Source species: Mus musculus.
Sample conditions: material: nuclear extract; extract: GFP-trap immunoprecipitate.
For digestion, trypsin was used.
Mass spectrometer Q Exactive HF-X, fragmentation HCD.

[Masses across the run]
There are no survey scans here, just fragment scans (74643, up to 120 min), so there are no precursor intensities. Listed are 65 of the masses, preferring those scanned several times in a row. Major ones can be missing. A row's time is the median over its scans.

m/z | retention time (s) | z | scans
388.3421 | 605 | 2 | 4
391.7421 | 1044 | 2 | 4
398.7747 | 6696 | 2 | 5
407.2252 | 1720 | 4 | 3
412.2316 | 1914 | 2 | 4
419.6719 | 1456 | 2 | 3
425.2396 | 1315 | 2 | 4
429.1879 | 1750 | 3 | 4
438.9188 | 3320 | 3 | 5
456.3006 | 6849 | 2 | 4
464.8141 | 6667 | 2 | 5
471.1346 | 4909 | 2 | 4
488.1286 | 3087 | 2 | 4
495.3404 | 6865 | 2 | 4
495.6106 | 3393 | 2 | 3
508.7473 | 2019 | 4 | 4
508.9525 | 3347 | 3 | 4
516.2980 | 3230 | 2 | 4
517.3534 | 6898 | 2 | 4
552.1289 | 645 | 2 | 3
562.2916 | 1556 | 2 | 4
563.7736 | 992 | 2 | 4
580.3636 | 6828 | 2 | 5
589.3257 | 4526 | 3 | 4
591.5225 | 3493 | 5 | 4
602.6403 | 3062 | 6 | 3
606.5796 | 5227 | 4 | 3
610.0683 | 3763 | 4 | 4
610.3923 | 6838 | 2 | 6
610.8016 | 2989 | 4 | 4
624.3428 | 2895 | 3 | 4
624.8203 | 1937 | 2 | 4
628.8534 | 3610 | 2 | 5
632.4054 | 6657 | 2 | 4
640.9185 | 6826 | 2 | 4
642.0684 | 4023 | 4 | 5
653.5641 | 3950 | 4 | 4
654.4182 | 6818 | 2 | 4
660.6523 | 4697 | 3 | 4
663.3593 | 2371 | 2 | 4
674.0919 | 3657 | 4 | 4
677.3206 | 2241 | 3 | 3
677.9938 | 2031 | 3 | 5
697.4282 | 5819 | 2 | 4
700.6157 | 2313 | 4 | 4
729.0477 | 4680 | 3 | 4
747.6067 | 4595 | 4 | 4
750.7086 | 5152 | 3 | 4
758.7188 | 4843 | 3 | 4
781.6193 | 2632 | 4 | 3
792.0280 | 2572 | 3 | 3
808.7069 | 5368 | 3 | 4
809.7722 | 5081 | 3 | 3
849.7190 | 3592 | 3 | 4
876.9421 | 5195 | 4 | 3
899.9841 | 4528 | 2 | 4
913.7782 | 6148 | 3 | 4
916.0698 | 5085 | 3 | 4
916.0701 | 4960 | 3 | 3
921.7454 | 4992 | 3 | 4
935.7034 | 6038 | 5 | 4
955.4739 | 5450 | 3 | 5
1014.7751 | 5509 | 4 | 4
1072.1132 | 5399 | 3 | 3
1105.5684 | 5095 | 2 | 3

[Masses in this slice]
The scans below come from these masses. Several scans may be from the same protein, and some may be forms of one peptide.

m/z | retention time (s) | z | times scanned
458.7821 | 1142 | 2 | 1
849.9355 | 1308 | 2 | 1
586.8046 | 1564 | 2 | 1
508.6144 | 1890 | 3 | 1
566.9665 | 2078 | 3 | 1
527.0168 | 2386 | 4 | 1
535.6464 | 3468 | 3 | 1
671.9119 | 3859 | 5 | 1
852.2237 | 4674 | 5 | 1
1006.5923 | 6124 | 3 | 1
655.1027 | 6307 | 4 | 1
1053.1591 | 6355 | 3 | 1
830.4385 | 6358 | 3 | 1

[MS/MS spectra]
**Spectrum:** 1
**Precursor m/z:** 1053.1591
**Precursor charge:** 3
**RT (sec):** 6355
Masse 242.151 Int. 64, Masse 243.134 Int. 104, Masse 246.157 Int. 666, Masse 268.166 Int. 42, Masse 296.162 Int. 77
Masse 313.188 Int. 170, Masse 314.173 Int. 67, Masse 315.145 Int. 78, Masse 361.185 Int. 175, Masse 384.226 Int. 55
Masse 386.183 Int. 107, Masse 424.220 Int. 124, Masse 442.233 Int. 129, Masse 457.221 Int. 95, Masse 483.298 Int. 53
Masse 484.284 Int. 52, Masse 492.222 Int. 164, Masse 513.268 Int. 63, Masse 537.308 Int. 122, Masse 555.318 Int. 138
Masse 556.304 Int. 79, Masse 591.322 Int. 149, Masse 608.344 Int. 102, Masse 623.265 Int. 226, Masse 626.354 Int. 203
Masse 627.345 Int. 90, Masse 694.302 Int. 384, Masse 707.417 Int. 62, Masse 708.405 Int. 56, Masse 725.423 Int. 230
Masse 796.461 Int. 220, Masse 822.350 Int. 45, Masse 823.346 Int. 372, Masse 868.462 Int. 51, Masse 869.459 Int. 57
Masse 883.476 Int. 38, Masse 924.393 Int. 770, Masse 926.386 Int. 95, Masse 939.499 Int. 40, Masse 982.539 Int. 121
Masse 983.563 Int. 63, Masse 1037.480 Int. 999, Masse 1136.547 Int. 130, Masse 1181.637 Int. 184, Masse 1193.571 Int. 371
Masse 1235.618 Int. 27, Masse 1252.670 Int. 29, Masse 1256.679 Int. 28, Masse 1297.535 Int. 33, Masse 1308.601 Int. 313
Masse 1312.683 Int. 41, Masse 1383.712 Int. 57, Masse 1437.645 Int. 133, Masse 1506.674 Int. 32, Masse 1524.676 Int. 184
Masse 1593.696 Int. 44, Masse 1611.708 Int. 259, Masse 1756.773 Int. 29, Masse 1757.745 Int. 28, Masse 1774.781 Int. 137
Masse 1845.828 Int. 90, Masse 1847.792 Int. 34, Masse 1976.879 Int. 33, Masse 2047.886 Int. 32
Top hit: EIAQLAVAWQAMAYSSEDGVLTEAMMDAR
ID confidence: 0.99
From: ATPase family AAA domain-containing protein 3A (Atad3a, Q925I1)
Ions assigned:
- y(2), 246.157
- y(3), 361.185
- y(4), 492.222
- y(5), 623.265
- y(6), 694.302
- y(7), 823.346
- y(8), 924.393
- y(9), 1037.480
- y(10), 1136.547
- y(11), 1193.571
- y(12), 1308.601
- y(13), 1437.645
- y(14), 1524.676
- y(15), 1611.708
- y(16), 1774.781
- y(17), 1845.828
- y(19), 2047.886
- b(2), 243.134
- b(3), 314.173
- b(4), 442.233
- b(5), 555.318
- b(6), 626.354
- b(7), 725.423
- b(8), 796.461
- b(9), 982.539
- b(11), 1181.637
- b(12), 1312.683
- b(13), 1383.712
- y(14)-H2O, 1506.674
- y(15)-H2O, 1593.696
- y(16)-H2O, 1756.773
- y(16)-NH3, 1757.745
- b(3)-H2O, 296.162
- b(4)-H2O, 424.220
- b(5)-H2O, 537.308
- b(6)-H2O, 608.344
- b(7)-H2O, 707.417
- b(7)-NH3, 708.405
- internal QL, 242.151
- internal IAQ, 313.188
- internal WQ, 315.145
- internal AQLA, 384.226
- internal AWQ, 386.183
- internal AWQA, 457.221

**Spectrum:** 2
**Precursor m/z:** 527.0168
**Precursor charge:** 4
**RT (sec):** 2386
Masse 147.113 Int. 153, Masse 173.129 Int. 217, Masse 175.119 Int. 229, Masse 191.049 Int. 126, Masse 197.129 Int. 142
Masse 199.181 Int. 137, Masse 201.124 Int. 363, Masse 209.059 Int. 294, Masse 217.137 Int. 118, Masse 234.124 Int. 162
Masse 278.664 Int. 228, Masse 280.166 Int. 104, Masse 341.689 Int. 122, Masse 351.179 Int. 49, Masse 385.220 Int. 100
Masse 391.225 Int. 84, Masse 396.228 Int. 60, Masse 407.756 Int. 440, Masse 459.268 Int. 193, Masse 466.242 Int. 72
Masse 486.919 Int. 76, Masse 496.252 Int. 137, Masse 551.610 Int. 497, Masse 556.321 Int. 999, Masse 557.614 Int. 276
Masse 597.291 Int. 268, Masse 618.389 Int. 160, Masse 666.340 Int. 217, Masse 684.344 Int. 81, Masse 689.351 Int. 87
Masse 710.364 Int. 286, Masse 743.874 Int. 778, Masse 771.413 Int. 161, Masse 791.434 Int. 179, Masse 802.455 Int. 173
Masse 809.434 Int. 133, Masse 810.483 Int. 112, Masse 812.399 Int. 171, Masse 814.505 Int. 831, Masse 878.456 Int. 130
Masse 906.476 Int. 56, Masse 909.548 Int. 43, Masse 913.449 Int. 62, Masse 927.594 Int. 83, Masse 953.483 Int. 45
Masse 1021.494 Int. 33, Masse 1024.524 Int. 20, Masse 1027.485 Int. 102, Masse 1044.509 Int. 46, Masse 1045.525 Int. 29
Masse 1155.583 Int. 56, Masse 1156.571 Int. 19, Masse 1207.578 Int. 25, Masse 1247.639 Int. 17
Top hit: VERPDSQTNKPPHPSLLSC
ID confidence: 0.99
From: ATPase family AAA domain-containing protein 3A (Atad3a, Q925I1)
Ions assigned:
- y(2), 209.059
- b(3), 385.220
- b(5), 597.291
- b(6), 684.344
- b(7), 812.399
- b(8), 913.449
- b(9), 1027.485
- b(10), 1155.583
- b(13)^2, 743.874
- b(13)^3, 496.252
- b(15)^3, 557.614
- y(2)-H2O, 191.049
- b(12)-H2O^2, 666.340
- a(2), 201.124

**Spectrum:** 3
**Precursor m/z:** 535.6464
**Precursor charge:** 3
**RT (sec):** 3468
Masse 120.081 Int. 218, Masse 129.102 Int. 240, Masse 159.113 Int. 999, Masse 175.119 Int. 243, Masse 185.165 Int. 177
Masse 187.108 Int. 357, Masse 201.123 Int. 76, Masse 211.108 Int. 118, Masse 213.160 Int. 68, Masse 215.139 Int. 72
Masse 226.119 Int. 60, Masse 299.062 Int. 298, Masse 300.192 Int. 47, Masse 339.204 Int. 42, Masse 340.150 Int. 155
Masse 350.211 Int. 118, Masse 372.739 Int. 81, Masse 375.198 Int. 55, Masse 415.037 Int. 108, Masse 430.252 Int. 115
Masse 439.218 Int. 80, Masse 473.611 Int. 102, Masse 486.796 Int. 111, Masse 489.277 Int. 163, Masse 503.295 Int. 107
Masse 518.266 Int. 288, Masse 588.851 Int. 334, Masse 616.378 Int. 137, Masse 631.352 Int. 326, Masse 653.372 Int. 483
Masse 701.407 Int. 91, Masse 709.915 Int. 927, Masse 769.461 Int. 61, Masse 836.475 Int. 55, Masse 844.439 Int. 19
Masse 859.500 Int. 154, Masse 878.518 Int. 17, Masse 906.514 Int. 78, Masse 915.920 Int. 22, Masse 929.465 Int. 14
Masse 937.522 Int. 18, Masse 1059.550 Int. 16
Top hit: SVLEALRHPIQVSR
ID confidence: 0.99
From: ATPase family AAA domain-containing protein 3A (Atad3a, Q925I1)
Ions assigned:
- y(1), 175.119
- y(4), 489.277
- y(6)^2, 350.211
- y(7), 836.475
- y(10)^2, 588.851
- y(11)^2, 653.372
- y(12)^2, 709.915
- y(12)^3, 473.611
- b(2), 187.108
- b(3), 300.192
- b(7), 769.461
- b(8), 906.514
- y(12)-NH3^2, 701.407
- a(2), 159.113
- a(8), 878.518
- internal VL-CO, 185.165
- internal VL, 213.160
- internal PIQ, 339.204

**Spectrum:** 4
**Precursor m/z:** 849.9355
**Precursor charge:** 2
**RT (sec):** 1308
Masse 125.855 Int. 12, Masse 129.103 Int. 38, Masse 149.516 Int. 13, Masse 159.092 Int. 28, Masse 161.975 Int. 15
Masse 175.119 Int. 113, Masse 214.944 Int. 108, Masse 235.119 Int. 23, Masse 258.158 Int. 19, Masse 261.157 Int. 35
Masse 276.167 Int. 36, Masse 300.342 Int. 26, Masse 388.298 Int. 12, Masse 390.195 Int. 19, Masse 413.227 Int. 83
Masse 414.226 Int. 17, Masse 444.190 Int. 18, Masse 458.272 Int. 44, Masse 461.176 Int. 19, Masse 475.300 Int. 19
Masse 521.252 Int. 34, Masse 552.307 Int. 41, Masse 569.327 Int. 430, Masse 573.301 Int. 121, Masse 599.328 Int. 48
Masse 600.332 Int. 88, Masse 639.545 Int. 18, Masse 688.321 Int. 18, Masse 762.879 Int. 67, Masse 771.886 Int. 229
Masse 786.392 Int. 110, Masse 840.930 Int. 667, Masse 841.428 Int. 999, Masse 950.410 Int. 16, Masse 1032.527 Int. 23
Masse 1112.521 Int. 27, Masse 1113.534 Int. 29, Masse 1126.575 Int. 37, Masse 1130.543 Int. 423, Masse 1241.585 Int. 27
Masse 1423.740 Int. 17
Top hit: STLRDQINSDHRTR
ID confidence: 0.90
From: Splicing factor 3A subunit 3 (Sf3a3, Q9D554)
Ions assigned:
- y(1), 175.119
- y(2), 276.167
- y(4), 569.327
- y(9), 1126.575
- b(4), 458.272
- b(5), 573.301
- b(10), 1130.543
- b(13)^2, 762.879
- y(2)-H2O, 258.158
- prec-H2O^2, 840.930
- prec-NH3^2, 841.428

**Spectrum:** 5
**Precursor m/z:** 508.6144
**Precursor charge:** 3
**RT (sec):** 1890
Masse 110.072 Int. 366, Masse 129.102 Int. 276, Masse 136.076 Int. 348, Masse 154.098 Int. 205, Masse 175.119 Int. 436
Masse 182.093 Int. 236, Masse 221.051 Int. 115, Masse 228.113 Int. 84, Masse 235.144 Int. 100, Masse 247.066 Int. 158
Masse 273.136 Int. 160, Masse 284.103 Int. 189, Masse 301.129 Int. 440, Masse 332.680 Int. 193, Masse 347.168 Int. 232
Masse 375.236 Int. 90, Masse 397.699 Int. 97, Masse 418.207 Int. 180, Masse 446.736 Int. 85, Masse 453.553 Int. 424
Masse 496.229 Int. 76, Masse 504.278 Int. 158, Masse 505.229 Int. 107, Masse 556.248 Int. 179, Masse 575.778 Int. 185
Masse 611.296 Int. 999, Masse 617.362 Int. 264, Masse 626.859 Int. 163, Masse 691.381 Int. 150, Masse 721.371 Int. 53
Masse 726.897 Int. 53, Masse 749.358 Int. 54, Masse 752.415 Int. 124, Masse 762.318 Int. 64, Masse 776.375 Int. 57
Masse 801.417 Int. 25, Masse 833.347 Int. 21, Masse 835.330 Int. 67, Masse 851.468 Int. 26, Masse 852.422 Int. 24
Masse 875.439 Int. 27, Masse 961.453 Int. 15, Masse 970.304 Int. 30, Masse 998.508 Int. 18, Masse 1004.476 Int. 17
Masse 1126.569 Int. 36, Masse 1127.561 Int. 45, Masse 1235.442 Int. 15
Top hit: AAEHRQTILESIR
ID confidence: 0.99
From: ATPase family AAA domain-containing protein 3A (Atad3a, Q925I1)
Ions assigned:
- y(1), 175.119
- y(3), 375.236
- y(4), 504.278
- y(5), 617.362
- y(10)^2, 626.859
- y(11)^2, 691.381
- y(12)^2, 726.897
- b(7)^2, 397.699
- b(7)-H2O, 776.375
- imm H, 110.072

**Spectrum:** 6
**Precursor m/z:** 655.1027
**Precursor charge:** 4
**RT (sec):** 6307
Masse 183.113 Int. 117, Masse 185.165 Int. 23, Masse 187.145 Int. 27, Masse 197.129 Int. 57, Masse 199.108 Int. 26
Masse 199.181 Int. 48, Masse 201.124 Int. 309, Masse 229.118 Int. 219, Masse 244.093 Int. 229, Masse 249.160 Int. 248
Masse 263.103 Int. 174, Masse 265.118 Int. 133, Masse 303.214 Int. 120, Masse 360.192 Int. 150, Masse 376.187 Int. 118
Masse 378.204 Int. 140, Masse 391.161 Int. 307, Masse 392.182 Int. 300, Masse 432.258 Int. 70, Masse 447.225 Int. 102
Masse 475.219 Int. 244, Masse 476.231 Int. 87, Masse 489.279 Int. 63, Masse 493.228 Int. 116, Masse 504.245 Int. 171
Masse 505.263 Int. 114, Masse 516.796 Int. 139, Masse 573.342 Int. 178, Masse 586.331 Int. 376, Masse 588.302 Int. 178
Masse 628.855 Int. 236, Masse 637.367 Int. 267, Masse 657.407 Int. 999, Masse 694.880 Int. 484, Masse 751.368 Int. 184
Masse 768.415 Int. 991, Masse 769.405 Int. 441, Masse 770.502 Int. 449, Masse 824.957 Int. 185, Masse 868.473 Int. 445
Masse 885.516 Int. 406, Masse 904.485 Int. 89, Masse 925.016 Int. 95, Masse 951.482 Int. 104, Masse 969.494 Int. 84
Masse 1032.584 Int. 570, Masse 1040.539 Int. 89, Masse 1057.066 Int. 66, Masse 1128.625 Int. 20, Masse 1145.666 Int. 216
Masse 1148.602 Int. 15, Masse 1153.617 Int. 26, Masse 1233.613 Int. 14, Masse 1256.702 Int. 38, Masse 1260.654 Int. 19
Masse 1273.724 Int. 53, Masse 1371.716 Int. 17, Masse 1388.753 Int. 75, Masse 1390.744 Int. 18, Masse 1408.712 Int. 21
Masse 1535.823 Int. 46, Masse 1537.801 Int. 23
Top hit: LDYITYLSIFDQLFDIPKERK
ID confidence: 0.99
From: Splicing factor 3A subunit 3 (Sf3a3, Q9D554)
Ions assigned:
- y(2), 303.214
- y(3), 432.258
- y(5), 657.407
- y(7), 885.516
- y(8), 1032.584
- y(8)^2, 516.796
- y(9), 1145.666
- y(9)^2, 573.342
- y(10), 1273.724
- y(10)^2, 637.367
- y(11), 1388.753
- y(11)^2, 694.880
- y(12), 1535.823
- y(12)^2, 768.415
- y(13)^2, 824.957
- y(14)^2, 868.473
- y(15)^2, 925.016
- y(17)^2, 1057.066
- b(2), 229.118
- b(3), 392.182
- b(4), 505.263
- b(8), 969.494
- y(10)-NH3, 1256.702
- y(10)-NH3^2, 628.855
- y(11)-NH3, 1371.716
- b(5)-H2O, 588.302
- b(6)-H2O, 751.368
- b(8)-H2O, 951.482
- a(2), 201.124
- internal DQ, 244.093
- internal FD, 263.103
- internal TY, 265.118
- internal YIT-H2O, 360.192
- internal IFD, 376.187
- internal YIT, 378.204
- internal FDQ, 391.161
- internal DYIT, 493.228
- internal IFDQ, 504.245

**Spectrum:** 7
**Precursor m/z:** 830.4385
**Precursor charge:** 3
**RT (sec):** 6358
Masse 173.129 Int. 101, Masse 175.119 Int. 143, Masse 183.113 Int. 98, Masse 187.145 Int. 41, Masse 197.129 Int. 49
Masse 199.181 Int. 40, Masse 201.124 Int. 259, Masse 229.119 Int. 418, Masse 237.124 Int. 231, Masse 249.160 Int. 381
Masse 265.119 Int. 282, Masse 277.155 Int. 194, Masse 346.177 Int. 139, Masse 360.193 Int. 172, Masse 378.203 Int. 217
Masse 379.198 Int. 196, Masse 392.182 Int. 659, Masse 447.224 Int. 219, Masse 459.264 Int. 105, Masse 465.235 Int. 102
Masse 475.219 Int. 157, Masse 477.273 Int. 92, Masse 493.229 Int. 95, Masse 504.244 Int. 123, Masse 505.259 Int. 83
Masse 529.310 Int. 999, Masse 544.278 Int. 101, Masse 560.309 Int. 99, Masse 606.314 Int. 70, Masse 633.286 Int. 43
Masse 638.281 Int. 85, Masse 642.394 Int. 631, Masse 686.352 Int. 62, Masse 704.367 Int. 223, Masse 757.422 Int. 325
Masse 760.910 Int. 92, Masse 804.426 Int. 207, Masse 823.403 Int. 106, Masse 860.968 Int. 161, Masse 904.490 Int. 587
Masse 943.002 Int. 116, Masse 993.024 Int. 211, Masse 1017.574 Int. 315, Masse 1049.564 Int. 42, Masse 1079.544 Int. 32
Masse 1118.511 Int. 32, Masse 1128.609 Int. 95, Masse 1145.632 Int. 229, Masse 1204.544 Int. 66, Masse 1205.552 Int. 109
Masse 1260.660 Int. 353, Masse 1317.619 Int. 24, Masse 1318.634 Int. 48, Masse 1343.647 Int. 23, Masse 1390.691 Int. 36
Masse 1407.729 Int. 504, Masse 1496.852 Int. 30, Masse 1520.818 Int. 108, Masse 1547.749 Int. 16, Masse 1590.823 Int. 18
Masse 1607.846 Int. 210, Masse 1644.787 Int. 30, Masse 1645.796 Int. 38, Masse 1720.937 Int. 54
Against scan 6, the neutral mass is about 128.09 Da lighter. The peaks in common include that scan's b(2) and b(3). Shifted by that mass: that scan's y(2) to 175.119 (y(1) here), y(5) to 529.310 (y(4) here), y(7) to 757.422 (y(6) here), y(8) to 904.490 (y(7) here), y(9) to 1017.574 (y(8) here).
Top hit: LDYITYLSIFDQLFDIPKER
ID confidence: 0.99
From: Splicing factor 3A subunit 3 (Sf3a3, Q9D554)
Ions assigned:
- y(1), 175.119
- y(4), 529.310
- y(5), 642.394
- y(6), 757.422
- y(7), 904.490
- y(8), 1017.574
- y(9), 1145.632
- y(10), 1260.660
- y(11), 1407.729
- y(11)^2, 704.367
- y(12), 1520.818
- y(12)^2, 760.910
- y(13), 1607.846
- y(13)^2, 804.426
- y(14), 1720.937
- y(14)^2, 860.968
- y(16)^2, 993.024
- y(17)^2, 1049.564
- b(2), 229.119
- b(3), 392.182
- b(5), 606.314
- y(9)-NH3, 1128.609
- y(11)-NH3, 1390.691
- y(13)-NH3, 1590.823
- a(2), 201.124
- internal TY-CO, 237.124
- internal YI-CO, 249.160
- internal TY, 265.119
- internal YI, 277.155
- internal YIT-H2O, 360.193
- internal YIT, 378.203
- internal TYLS, 465.235
- internal YLSI, 477.273
- internal DYIT, 493.229
- internal IFDQ, 504.244

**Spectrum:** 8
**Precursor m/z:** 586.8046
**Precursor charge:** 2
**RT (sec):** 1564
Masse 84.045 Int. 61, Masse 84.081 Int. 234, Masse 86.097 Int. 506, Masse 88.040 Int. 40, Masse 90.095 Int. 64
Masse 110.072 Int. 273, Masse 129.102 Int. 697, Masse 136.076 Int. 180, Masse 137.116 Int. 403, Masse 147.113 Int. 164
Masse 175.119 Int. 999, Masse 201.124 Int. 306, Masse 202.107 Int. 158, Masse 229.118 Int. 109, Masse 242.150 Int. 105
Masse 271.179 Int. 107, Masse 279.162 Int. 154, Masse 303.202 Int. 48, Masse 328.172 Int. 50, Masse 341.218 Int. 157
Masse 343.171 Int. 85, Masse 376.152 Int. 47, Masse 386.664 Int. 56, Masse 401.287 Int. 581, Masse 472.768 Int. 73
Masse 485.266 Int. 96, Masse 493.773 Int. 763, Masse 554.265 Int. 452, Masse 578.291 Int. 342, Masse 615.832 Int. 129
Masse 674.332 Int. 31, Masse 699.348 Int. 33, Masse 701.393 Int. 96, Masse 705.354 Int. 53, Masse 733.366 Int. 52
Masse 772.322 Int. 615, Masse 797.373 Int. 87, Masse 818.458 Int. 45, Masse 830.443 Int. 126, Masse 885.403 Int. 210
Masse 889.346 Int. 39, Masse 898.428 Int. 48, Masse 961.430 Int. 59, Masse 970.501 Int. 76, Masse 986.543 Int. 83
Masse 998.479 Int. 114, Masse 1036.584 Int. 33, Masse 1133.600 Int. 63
Top hit: ADRENADIIR
ID confidence: 0.99
From: ATPase family AAA domain-containing protein 3A (Atad3a, Q925I1)
Ions assigned:
- y(1), 175.119
- y(3), 401.287
- y(6), 701.393
- y(7), 830.443
- y(8), 986.543
- y(8)^2, 493.773
- b(3), 343.171
- b(7), 772.322
- b(7)^2, 386.664
- b(8), 885.403
- b(9), 998.479
- y(2)-NH3, 271.179
- y(8)-NH3^2, 485.266
- a(9), 970.501
- prec-NH3^2, 578.291
- internal DI-CO, 201.124
- internal DI, 229.118
- imm E-H2O, 84.045
- imm L/I, 86.097
- imm D, 88.040

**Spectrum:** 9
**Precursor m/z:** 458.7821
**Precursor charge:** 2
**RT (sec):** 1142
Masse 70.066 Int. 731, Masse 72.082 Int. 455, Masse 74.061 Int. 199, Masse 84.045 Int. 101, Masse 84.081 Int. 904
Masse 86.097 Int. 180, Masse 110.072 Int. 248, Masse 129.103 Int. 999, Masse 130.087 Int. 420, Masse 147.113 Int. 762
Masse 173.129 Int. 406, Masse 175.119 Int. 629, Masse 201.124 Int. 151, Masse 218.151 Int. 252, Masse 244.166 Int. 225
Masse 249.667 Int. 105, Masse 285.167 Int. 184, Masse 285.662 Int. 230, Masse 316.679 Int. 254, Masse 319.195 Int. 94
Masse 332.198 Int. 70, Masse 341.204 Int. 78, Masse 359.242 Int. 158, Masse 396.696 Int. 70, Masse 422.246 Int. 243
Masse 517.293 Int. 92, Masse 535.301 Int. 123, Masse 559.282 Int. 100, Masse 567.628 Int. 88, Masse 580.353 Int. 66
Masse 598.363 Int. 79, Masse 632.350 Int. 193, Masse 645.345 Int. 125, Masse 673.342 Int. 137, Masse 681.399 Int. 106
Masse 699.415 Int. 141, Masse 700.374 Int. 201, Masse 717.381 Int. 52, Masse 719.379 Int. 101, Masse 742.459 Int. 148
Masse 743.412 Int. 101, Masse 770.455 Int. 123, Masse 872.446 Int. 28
Top hit: RQLVTTAK
ID confidence: 0.95
From: Probable helicase with zinc finger domain (Helz, Q6DFV5)
Ions assigned:
- y(1), 147.113
- y(2), 218.151
- y(3), 319.195
- b(2), 285.167
- b(5), 598.363
- b(6), 699.415
- b(7), 770.455
- y(1)-H2O, 129.103
- y(1)-NH3, 130.087
- y(2)-NH3, 201.124
- b(5)-H2O, 580.353
- b(6)-H2O, 681.399
- b(6)-H2O^2, 341.204
- a(7), 742.459
- imm V, 72.082
- imm T, 74.061
- imm Q-NH3, 84.045
- imm K-NH3, 84.081
- imm L/I, 86.097

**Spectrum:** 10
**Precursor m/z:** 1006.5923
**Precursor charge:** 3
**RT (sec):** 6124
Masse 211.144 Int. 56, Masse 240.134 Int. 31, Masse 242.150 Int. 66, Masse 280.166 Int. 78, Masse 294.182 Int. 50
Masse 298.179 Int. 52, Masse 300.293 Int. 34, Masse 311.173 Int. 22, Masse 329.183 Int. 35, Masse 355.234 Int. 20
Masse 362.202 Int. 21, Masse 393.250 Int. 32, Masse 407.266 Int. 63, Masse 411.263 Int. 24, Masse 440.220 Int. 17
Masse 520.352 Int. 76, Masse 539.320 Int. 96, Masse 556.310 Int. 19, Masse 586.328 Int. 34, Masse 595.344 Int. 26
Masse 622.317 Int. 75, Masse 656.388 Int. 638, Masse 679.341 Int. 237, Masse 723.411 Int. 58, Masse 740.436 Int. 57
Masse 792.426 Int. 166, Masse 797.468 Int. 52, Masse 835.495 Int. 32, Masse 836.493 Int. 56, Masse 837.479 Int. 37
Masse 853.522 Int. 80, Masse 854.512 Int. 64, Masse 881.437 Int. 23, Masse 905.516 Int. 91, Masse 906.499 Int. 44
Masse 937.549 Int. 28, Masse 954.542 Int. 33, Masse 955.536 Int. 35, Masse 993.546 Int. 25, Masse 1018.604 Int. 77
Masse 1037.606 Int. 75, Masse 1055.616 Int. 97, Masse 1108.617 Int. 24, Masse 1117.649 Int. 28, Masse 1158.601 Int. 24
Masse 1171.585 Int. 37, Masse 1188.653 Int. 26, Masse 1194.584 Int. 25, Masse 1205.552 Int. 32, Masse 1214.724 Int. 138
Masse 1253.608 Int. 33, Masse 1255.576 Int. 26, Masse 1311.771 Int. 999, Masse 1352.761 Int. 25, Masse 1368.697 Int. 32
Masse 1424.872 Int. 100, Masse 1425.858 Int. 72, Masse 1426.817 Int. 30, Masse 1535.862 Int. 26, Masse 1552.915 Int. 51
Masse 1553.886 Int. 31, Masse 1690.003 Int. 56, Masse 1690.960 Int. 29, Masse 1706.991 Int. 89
Top hit: QKEAVLAITTPLSIQLPPVLIIGPYGTGK
ID confidence: 0.99
From: Probable helicase with zinc finger domain (Helz, Q6DFV5)
Ions assigned:
- y(4), 362.202
- y(6), 622.317
- y(7), 679.341
- y(8), 792.426
- y(9), 905.516
- y(10), 1018.604
- y(11), 1117.649
- y(12), 1214.724
- y(13), 1311.771
- y(13)^2, 656.388
- y(14), 1424.872
- y(15), 1552.915
- b(5), 556.310
- b(7), 740.436
- b(8), 853.522
- b(10), 1055.616
- b(13), 1352.761
- b(15)^2, 797.468
- b(16), 1706.991
- y(15)-NH3, 1535.862
- b(2)-NH3, 240.134
- b(4)-NH3, 440.220
- b(7)-NH3, 723.411
- b(8)-H2O, 835.495
- b(8)-NH3, 836.493
- b(9)-NH3, 937.549
- b(10)-H2O, 1037.606
- b(16)-NH3, 1690.003
- internal PL, 211.144
- internal IQ, 242.150
- internal PLS-H2O, 280.166
- internal PPV, 294.182
- internal PLS, 298.179
- internal KEA-H2O, 311.173
- internal KEA, 329.183
- internal IQL, 355.234
- internal LPPV, 407.266
- internal PLSI, 411.263
- internal PPVLI, 520.352
- internal PLSIQ, 539.320

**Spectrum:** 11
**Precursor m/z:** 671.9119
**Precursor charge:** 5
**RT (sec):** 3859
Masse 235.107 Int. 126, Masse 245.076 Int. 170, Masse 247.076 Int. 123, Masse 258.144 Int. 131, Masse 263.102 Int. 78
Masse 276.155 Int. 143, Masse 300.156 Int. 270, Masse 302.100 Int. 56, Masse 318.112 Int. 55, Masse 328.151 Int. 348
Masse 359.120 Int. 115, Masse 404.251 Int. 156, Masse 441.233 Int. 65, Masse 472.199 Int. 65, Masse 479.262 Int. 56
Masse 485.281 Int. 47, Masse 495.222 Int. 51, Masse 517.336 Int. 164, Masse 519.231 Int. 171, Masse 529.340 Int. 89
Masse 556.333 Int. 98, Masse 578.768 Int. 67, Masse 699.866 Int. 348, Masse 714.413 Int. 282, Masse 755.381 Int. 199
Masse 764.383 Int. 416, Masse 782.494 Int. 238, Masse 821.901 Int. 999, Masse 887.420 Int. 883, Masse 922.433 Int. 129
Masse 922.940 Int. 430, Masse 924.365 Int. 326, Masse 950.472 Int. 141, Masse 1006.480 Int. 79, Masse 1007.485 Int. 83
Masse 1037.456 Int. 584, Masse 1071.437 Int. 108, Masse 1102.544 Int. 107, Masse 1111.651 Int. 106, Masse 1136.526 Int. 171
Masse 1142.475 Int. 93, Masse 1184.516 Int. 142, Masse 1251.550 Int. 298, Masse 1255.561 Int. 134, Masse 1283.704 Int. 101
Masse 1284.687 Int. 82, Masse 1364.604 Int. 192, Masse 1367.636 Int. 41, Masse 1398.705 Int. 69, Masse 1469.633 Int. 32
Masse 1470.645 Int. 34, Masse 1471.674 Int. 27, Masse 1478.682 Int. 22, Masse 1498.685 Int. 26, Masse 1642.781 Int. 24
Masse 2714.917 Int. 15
Top hit: (ac)-ADVLDLHEAGGEDFAMDEDGDESIHKLKEK
ID confidence: 0.99
From: Isoform 2 of RNA-binding protein 8A (Rbm8a, Q9CWZ3-2) (or a close relative)
Ions assigned:
- y(2), 276.155
- y(3), 404.251
- y(4), 517.336
- y(6), 782.494
- y(9), 1111.651
- y(9)^2, 556.333
- y(11), 1283.704
- y(12), 1398.705
- y(12)^2, 699.866
- y(13)^2, 764.383
- y(14), 1642.781
- y(14)^2, 821.901
- y(15)^2, 887.420
- y(16)^2, 922.940
- b(3), 328.151
- b(4), 441.233
- b(9), 1006.480
- b(13), 1364.604
- y(2)-H2O, 258.144
- y(13)-H2O^2, 755.381
- a(3), 300.156
- internal DF-CO, 235.107
- internal ED, 245.076
- internal MD, 247.076
- internal DF, 263.102
- internal GED, 302.100
- internal AMD, 318.112
- internal GGED, 359.120
- internal LDLH, 479.262
- internal DLHE, 495.222
- b(9)+i, 1007.485

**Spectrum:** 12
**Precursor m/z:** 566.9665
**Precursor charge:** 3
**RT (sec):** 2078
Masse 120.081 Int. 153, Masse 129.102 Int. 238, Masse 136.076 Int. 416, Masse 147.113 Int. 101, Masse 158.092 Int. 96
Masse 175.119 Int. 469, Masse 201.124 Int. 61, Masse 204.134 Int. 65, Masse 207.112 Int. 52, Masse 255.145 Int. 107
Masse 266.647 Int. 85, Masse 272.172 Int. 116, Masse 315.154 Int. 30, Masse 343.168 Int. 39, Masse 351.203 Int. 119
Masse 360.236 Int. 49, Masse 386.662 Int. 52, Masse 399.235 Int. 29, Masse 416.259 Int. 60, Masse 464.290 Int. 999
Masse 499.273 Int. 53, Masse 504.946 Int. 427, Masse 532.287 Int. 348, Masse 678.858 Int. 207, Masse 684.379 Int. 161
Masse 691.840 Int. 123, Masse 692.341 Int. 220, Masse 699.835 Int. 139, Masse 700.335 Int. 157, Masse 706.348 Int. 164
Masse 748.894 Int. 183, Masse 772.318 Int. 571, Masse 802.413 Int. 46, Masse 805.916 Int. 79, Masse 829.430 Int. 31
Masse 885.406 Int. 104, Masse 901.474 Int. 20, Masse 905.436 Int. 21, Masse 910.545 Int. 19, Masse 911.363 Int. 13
Compared with scan 8, the neutral mass is about 526.28 Da heavier. The peaks in common include that scan's b(3), b(7), b(7)^2, b(8) and y(1).
Top hit: ADRENADIIREQIR
ID confidence: 0.99
From: ATPase family AAA domain-containing protein 3A (Atad3a, Q925I1)
Ions assigned:
- y(1), 175.119
- y(3), 416.259
- y(5)^2, 351.203
- y(7)^2, 464.290
- y(11)^2, 678.858
- y(12)^3, 504.946
- b(3), 343.168
- b(7), 772.318
- b(7)^2, 386.662
- b(8), 885.406
- b(12)^2, 706.348
- y(1)-NH3, 158.092
- y(3)-NH3, 399.235
- y(5)-NH3, 684.379
- y(7)-NH3, 910.545
- y(13)-NH3^2, 805.916

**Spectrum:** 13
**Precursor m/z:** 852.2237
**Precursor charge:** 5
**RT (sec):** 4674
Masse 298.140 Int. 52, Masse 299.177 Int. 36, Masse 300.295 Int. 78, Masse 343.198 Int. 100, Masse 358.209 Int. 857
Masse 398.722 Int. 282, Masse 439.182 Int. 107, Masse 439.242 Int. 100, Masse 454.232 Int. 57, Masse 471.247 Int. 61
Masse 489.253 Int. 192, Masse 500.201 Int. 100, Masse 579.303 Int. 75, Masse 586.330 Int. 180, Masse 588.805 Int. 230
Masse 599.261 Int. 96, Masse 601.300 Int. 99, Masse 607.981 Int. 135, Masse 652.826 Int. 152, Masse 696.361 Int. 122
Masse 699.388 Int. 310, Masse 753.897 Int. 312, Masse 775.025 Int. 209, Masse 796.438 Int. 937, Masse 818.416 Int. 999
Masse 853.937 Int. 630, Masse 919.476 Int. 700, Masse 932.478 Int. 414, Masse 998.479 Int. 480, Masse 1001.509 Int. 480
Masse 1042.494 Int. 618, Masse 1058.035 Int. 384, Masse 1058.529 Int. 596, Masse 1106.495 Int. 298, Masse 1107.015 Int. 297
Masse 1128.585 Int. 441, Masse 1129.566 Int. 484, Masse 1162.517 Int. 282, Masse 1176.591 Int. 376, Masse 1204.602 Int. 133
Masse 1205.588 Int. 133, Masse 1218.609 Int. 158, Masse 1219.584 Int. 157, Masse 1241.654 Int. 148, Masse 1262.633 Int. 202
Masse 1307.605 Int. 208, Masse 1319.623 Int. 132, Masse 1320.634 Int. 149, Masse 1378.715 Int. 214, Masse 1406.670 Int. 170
Top hit: TVKPPEDQLKPESGEVSSSFNYSMLQHLGQFPPLMPNK
ID confidence: 0.90
From: Probable helicase with zinc finger domain (Helz, Q6DFV5)
Ions assigned:
- y(3), 358.209
- y(4), 489.253
- y(6), 699.388
- y(7), 796.438
- y(7)^2, 398.722
- y(10), 1128.585
- y(11), 1241.654
- y(12), 1378.715
- y(16)^2, 919.476
- y(18)^2, 1058.035
- y(21)^2, 1218.609
- b(14)^2, 753.897
- b(15)^2, 818.416
- b(17)^3, 607.981
- b(19)^2, 998.479
- b(24)^2, 1319.623
- internal PPED, 439.182
- internal PESGE, 500.201
- y(18)^2+i, 1058.529

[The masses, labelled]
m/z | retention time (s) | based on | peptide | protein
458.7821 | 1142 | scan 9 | RQLVTTAK | Helz
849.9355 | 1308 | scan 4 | STLRDQINSDHRTR | Sf3a3
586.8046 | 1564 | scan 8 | ADRENADIIR | Atad3a
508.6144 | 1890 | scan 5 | AAEHRQTILESIR | Atad3a
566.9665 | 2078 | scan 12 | ADRENADIIREQIR | Atad3a
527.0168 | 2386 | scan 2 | VERPDSQTNKPPHPSLLSC | Atad3a
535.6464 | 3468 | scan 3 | SVLEALRHPIQVSR | Atad3a
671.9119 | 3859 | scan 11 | (ac)-ADVLDLHEAGGEDFAMDEDGDESIHKLKEK | Rbm8a (or a close relative)
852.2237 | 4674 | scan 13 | TVKPPEDQLKPESGEVSSSFNYSMLQHLGQFPPLMPNK | Helz
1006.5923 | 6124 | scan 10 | QKEAVLAITTPLSIQLPPVLIIGPYGTGK | Helz
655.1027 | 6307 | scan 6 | LDYITYLSIFDQLFDIPKERK | Sf3a3
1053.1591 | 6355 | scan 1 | EIAQLAVAWQAMAYSSEDGVLTEAMMDAR | Atad3a
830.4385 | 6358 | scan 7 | LDYITYLSIFDQLFDIPKER | Sf3a3

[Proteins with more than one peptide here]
- Scans 1, 2, 3, 5, 8 and 12: 6 peptides of ATPase family AAA domain-containing protein 3A (Atad3a, Q925I1). These scans cover residues 198-211, 214-226, 291-304, 528-556 and 573-591 of its 591 residues.
- Scans 4, 6 and 7: 3 peptides of Splicing factor 3A subunit 3 (Sf3a3, Q9D554). These scans cover residues 31-44 and 158-178 of its 501 residues.
- Scans 9, 10 and 13: 3 peptides of Probable helicase with zinc finger domain (Helz, Q6DFV5). These scans cover residues 397-404, 646-674 and 1858-1895 of its 1964 residues.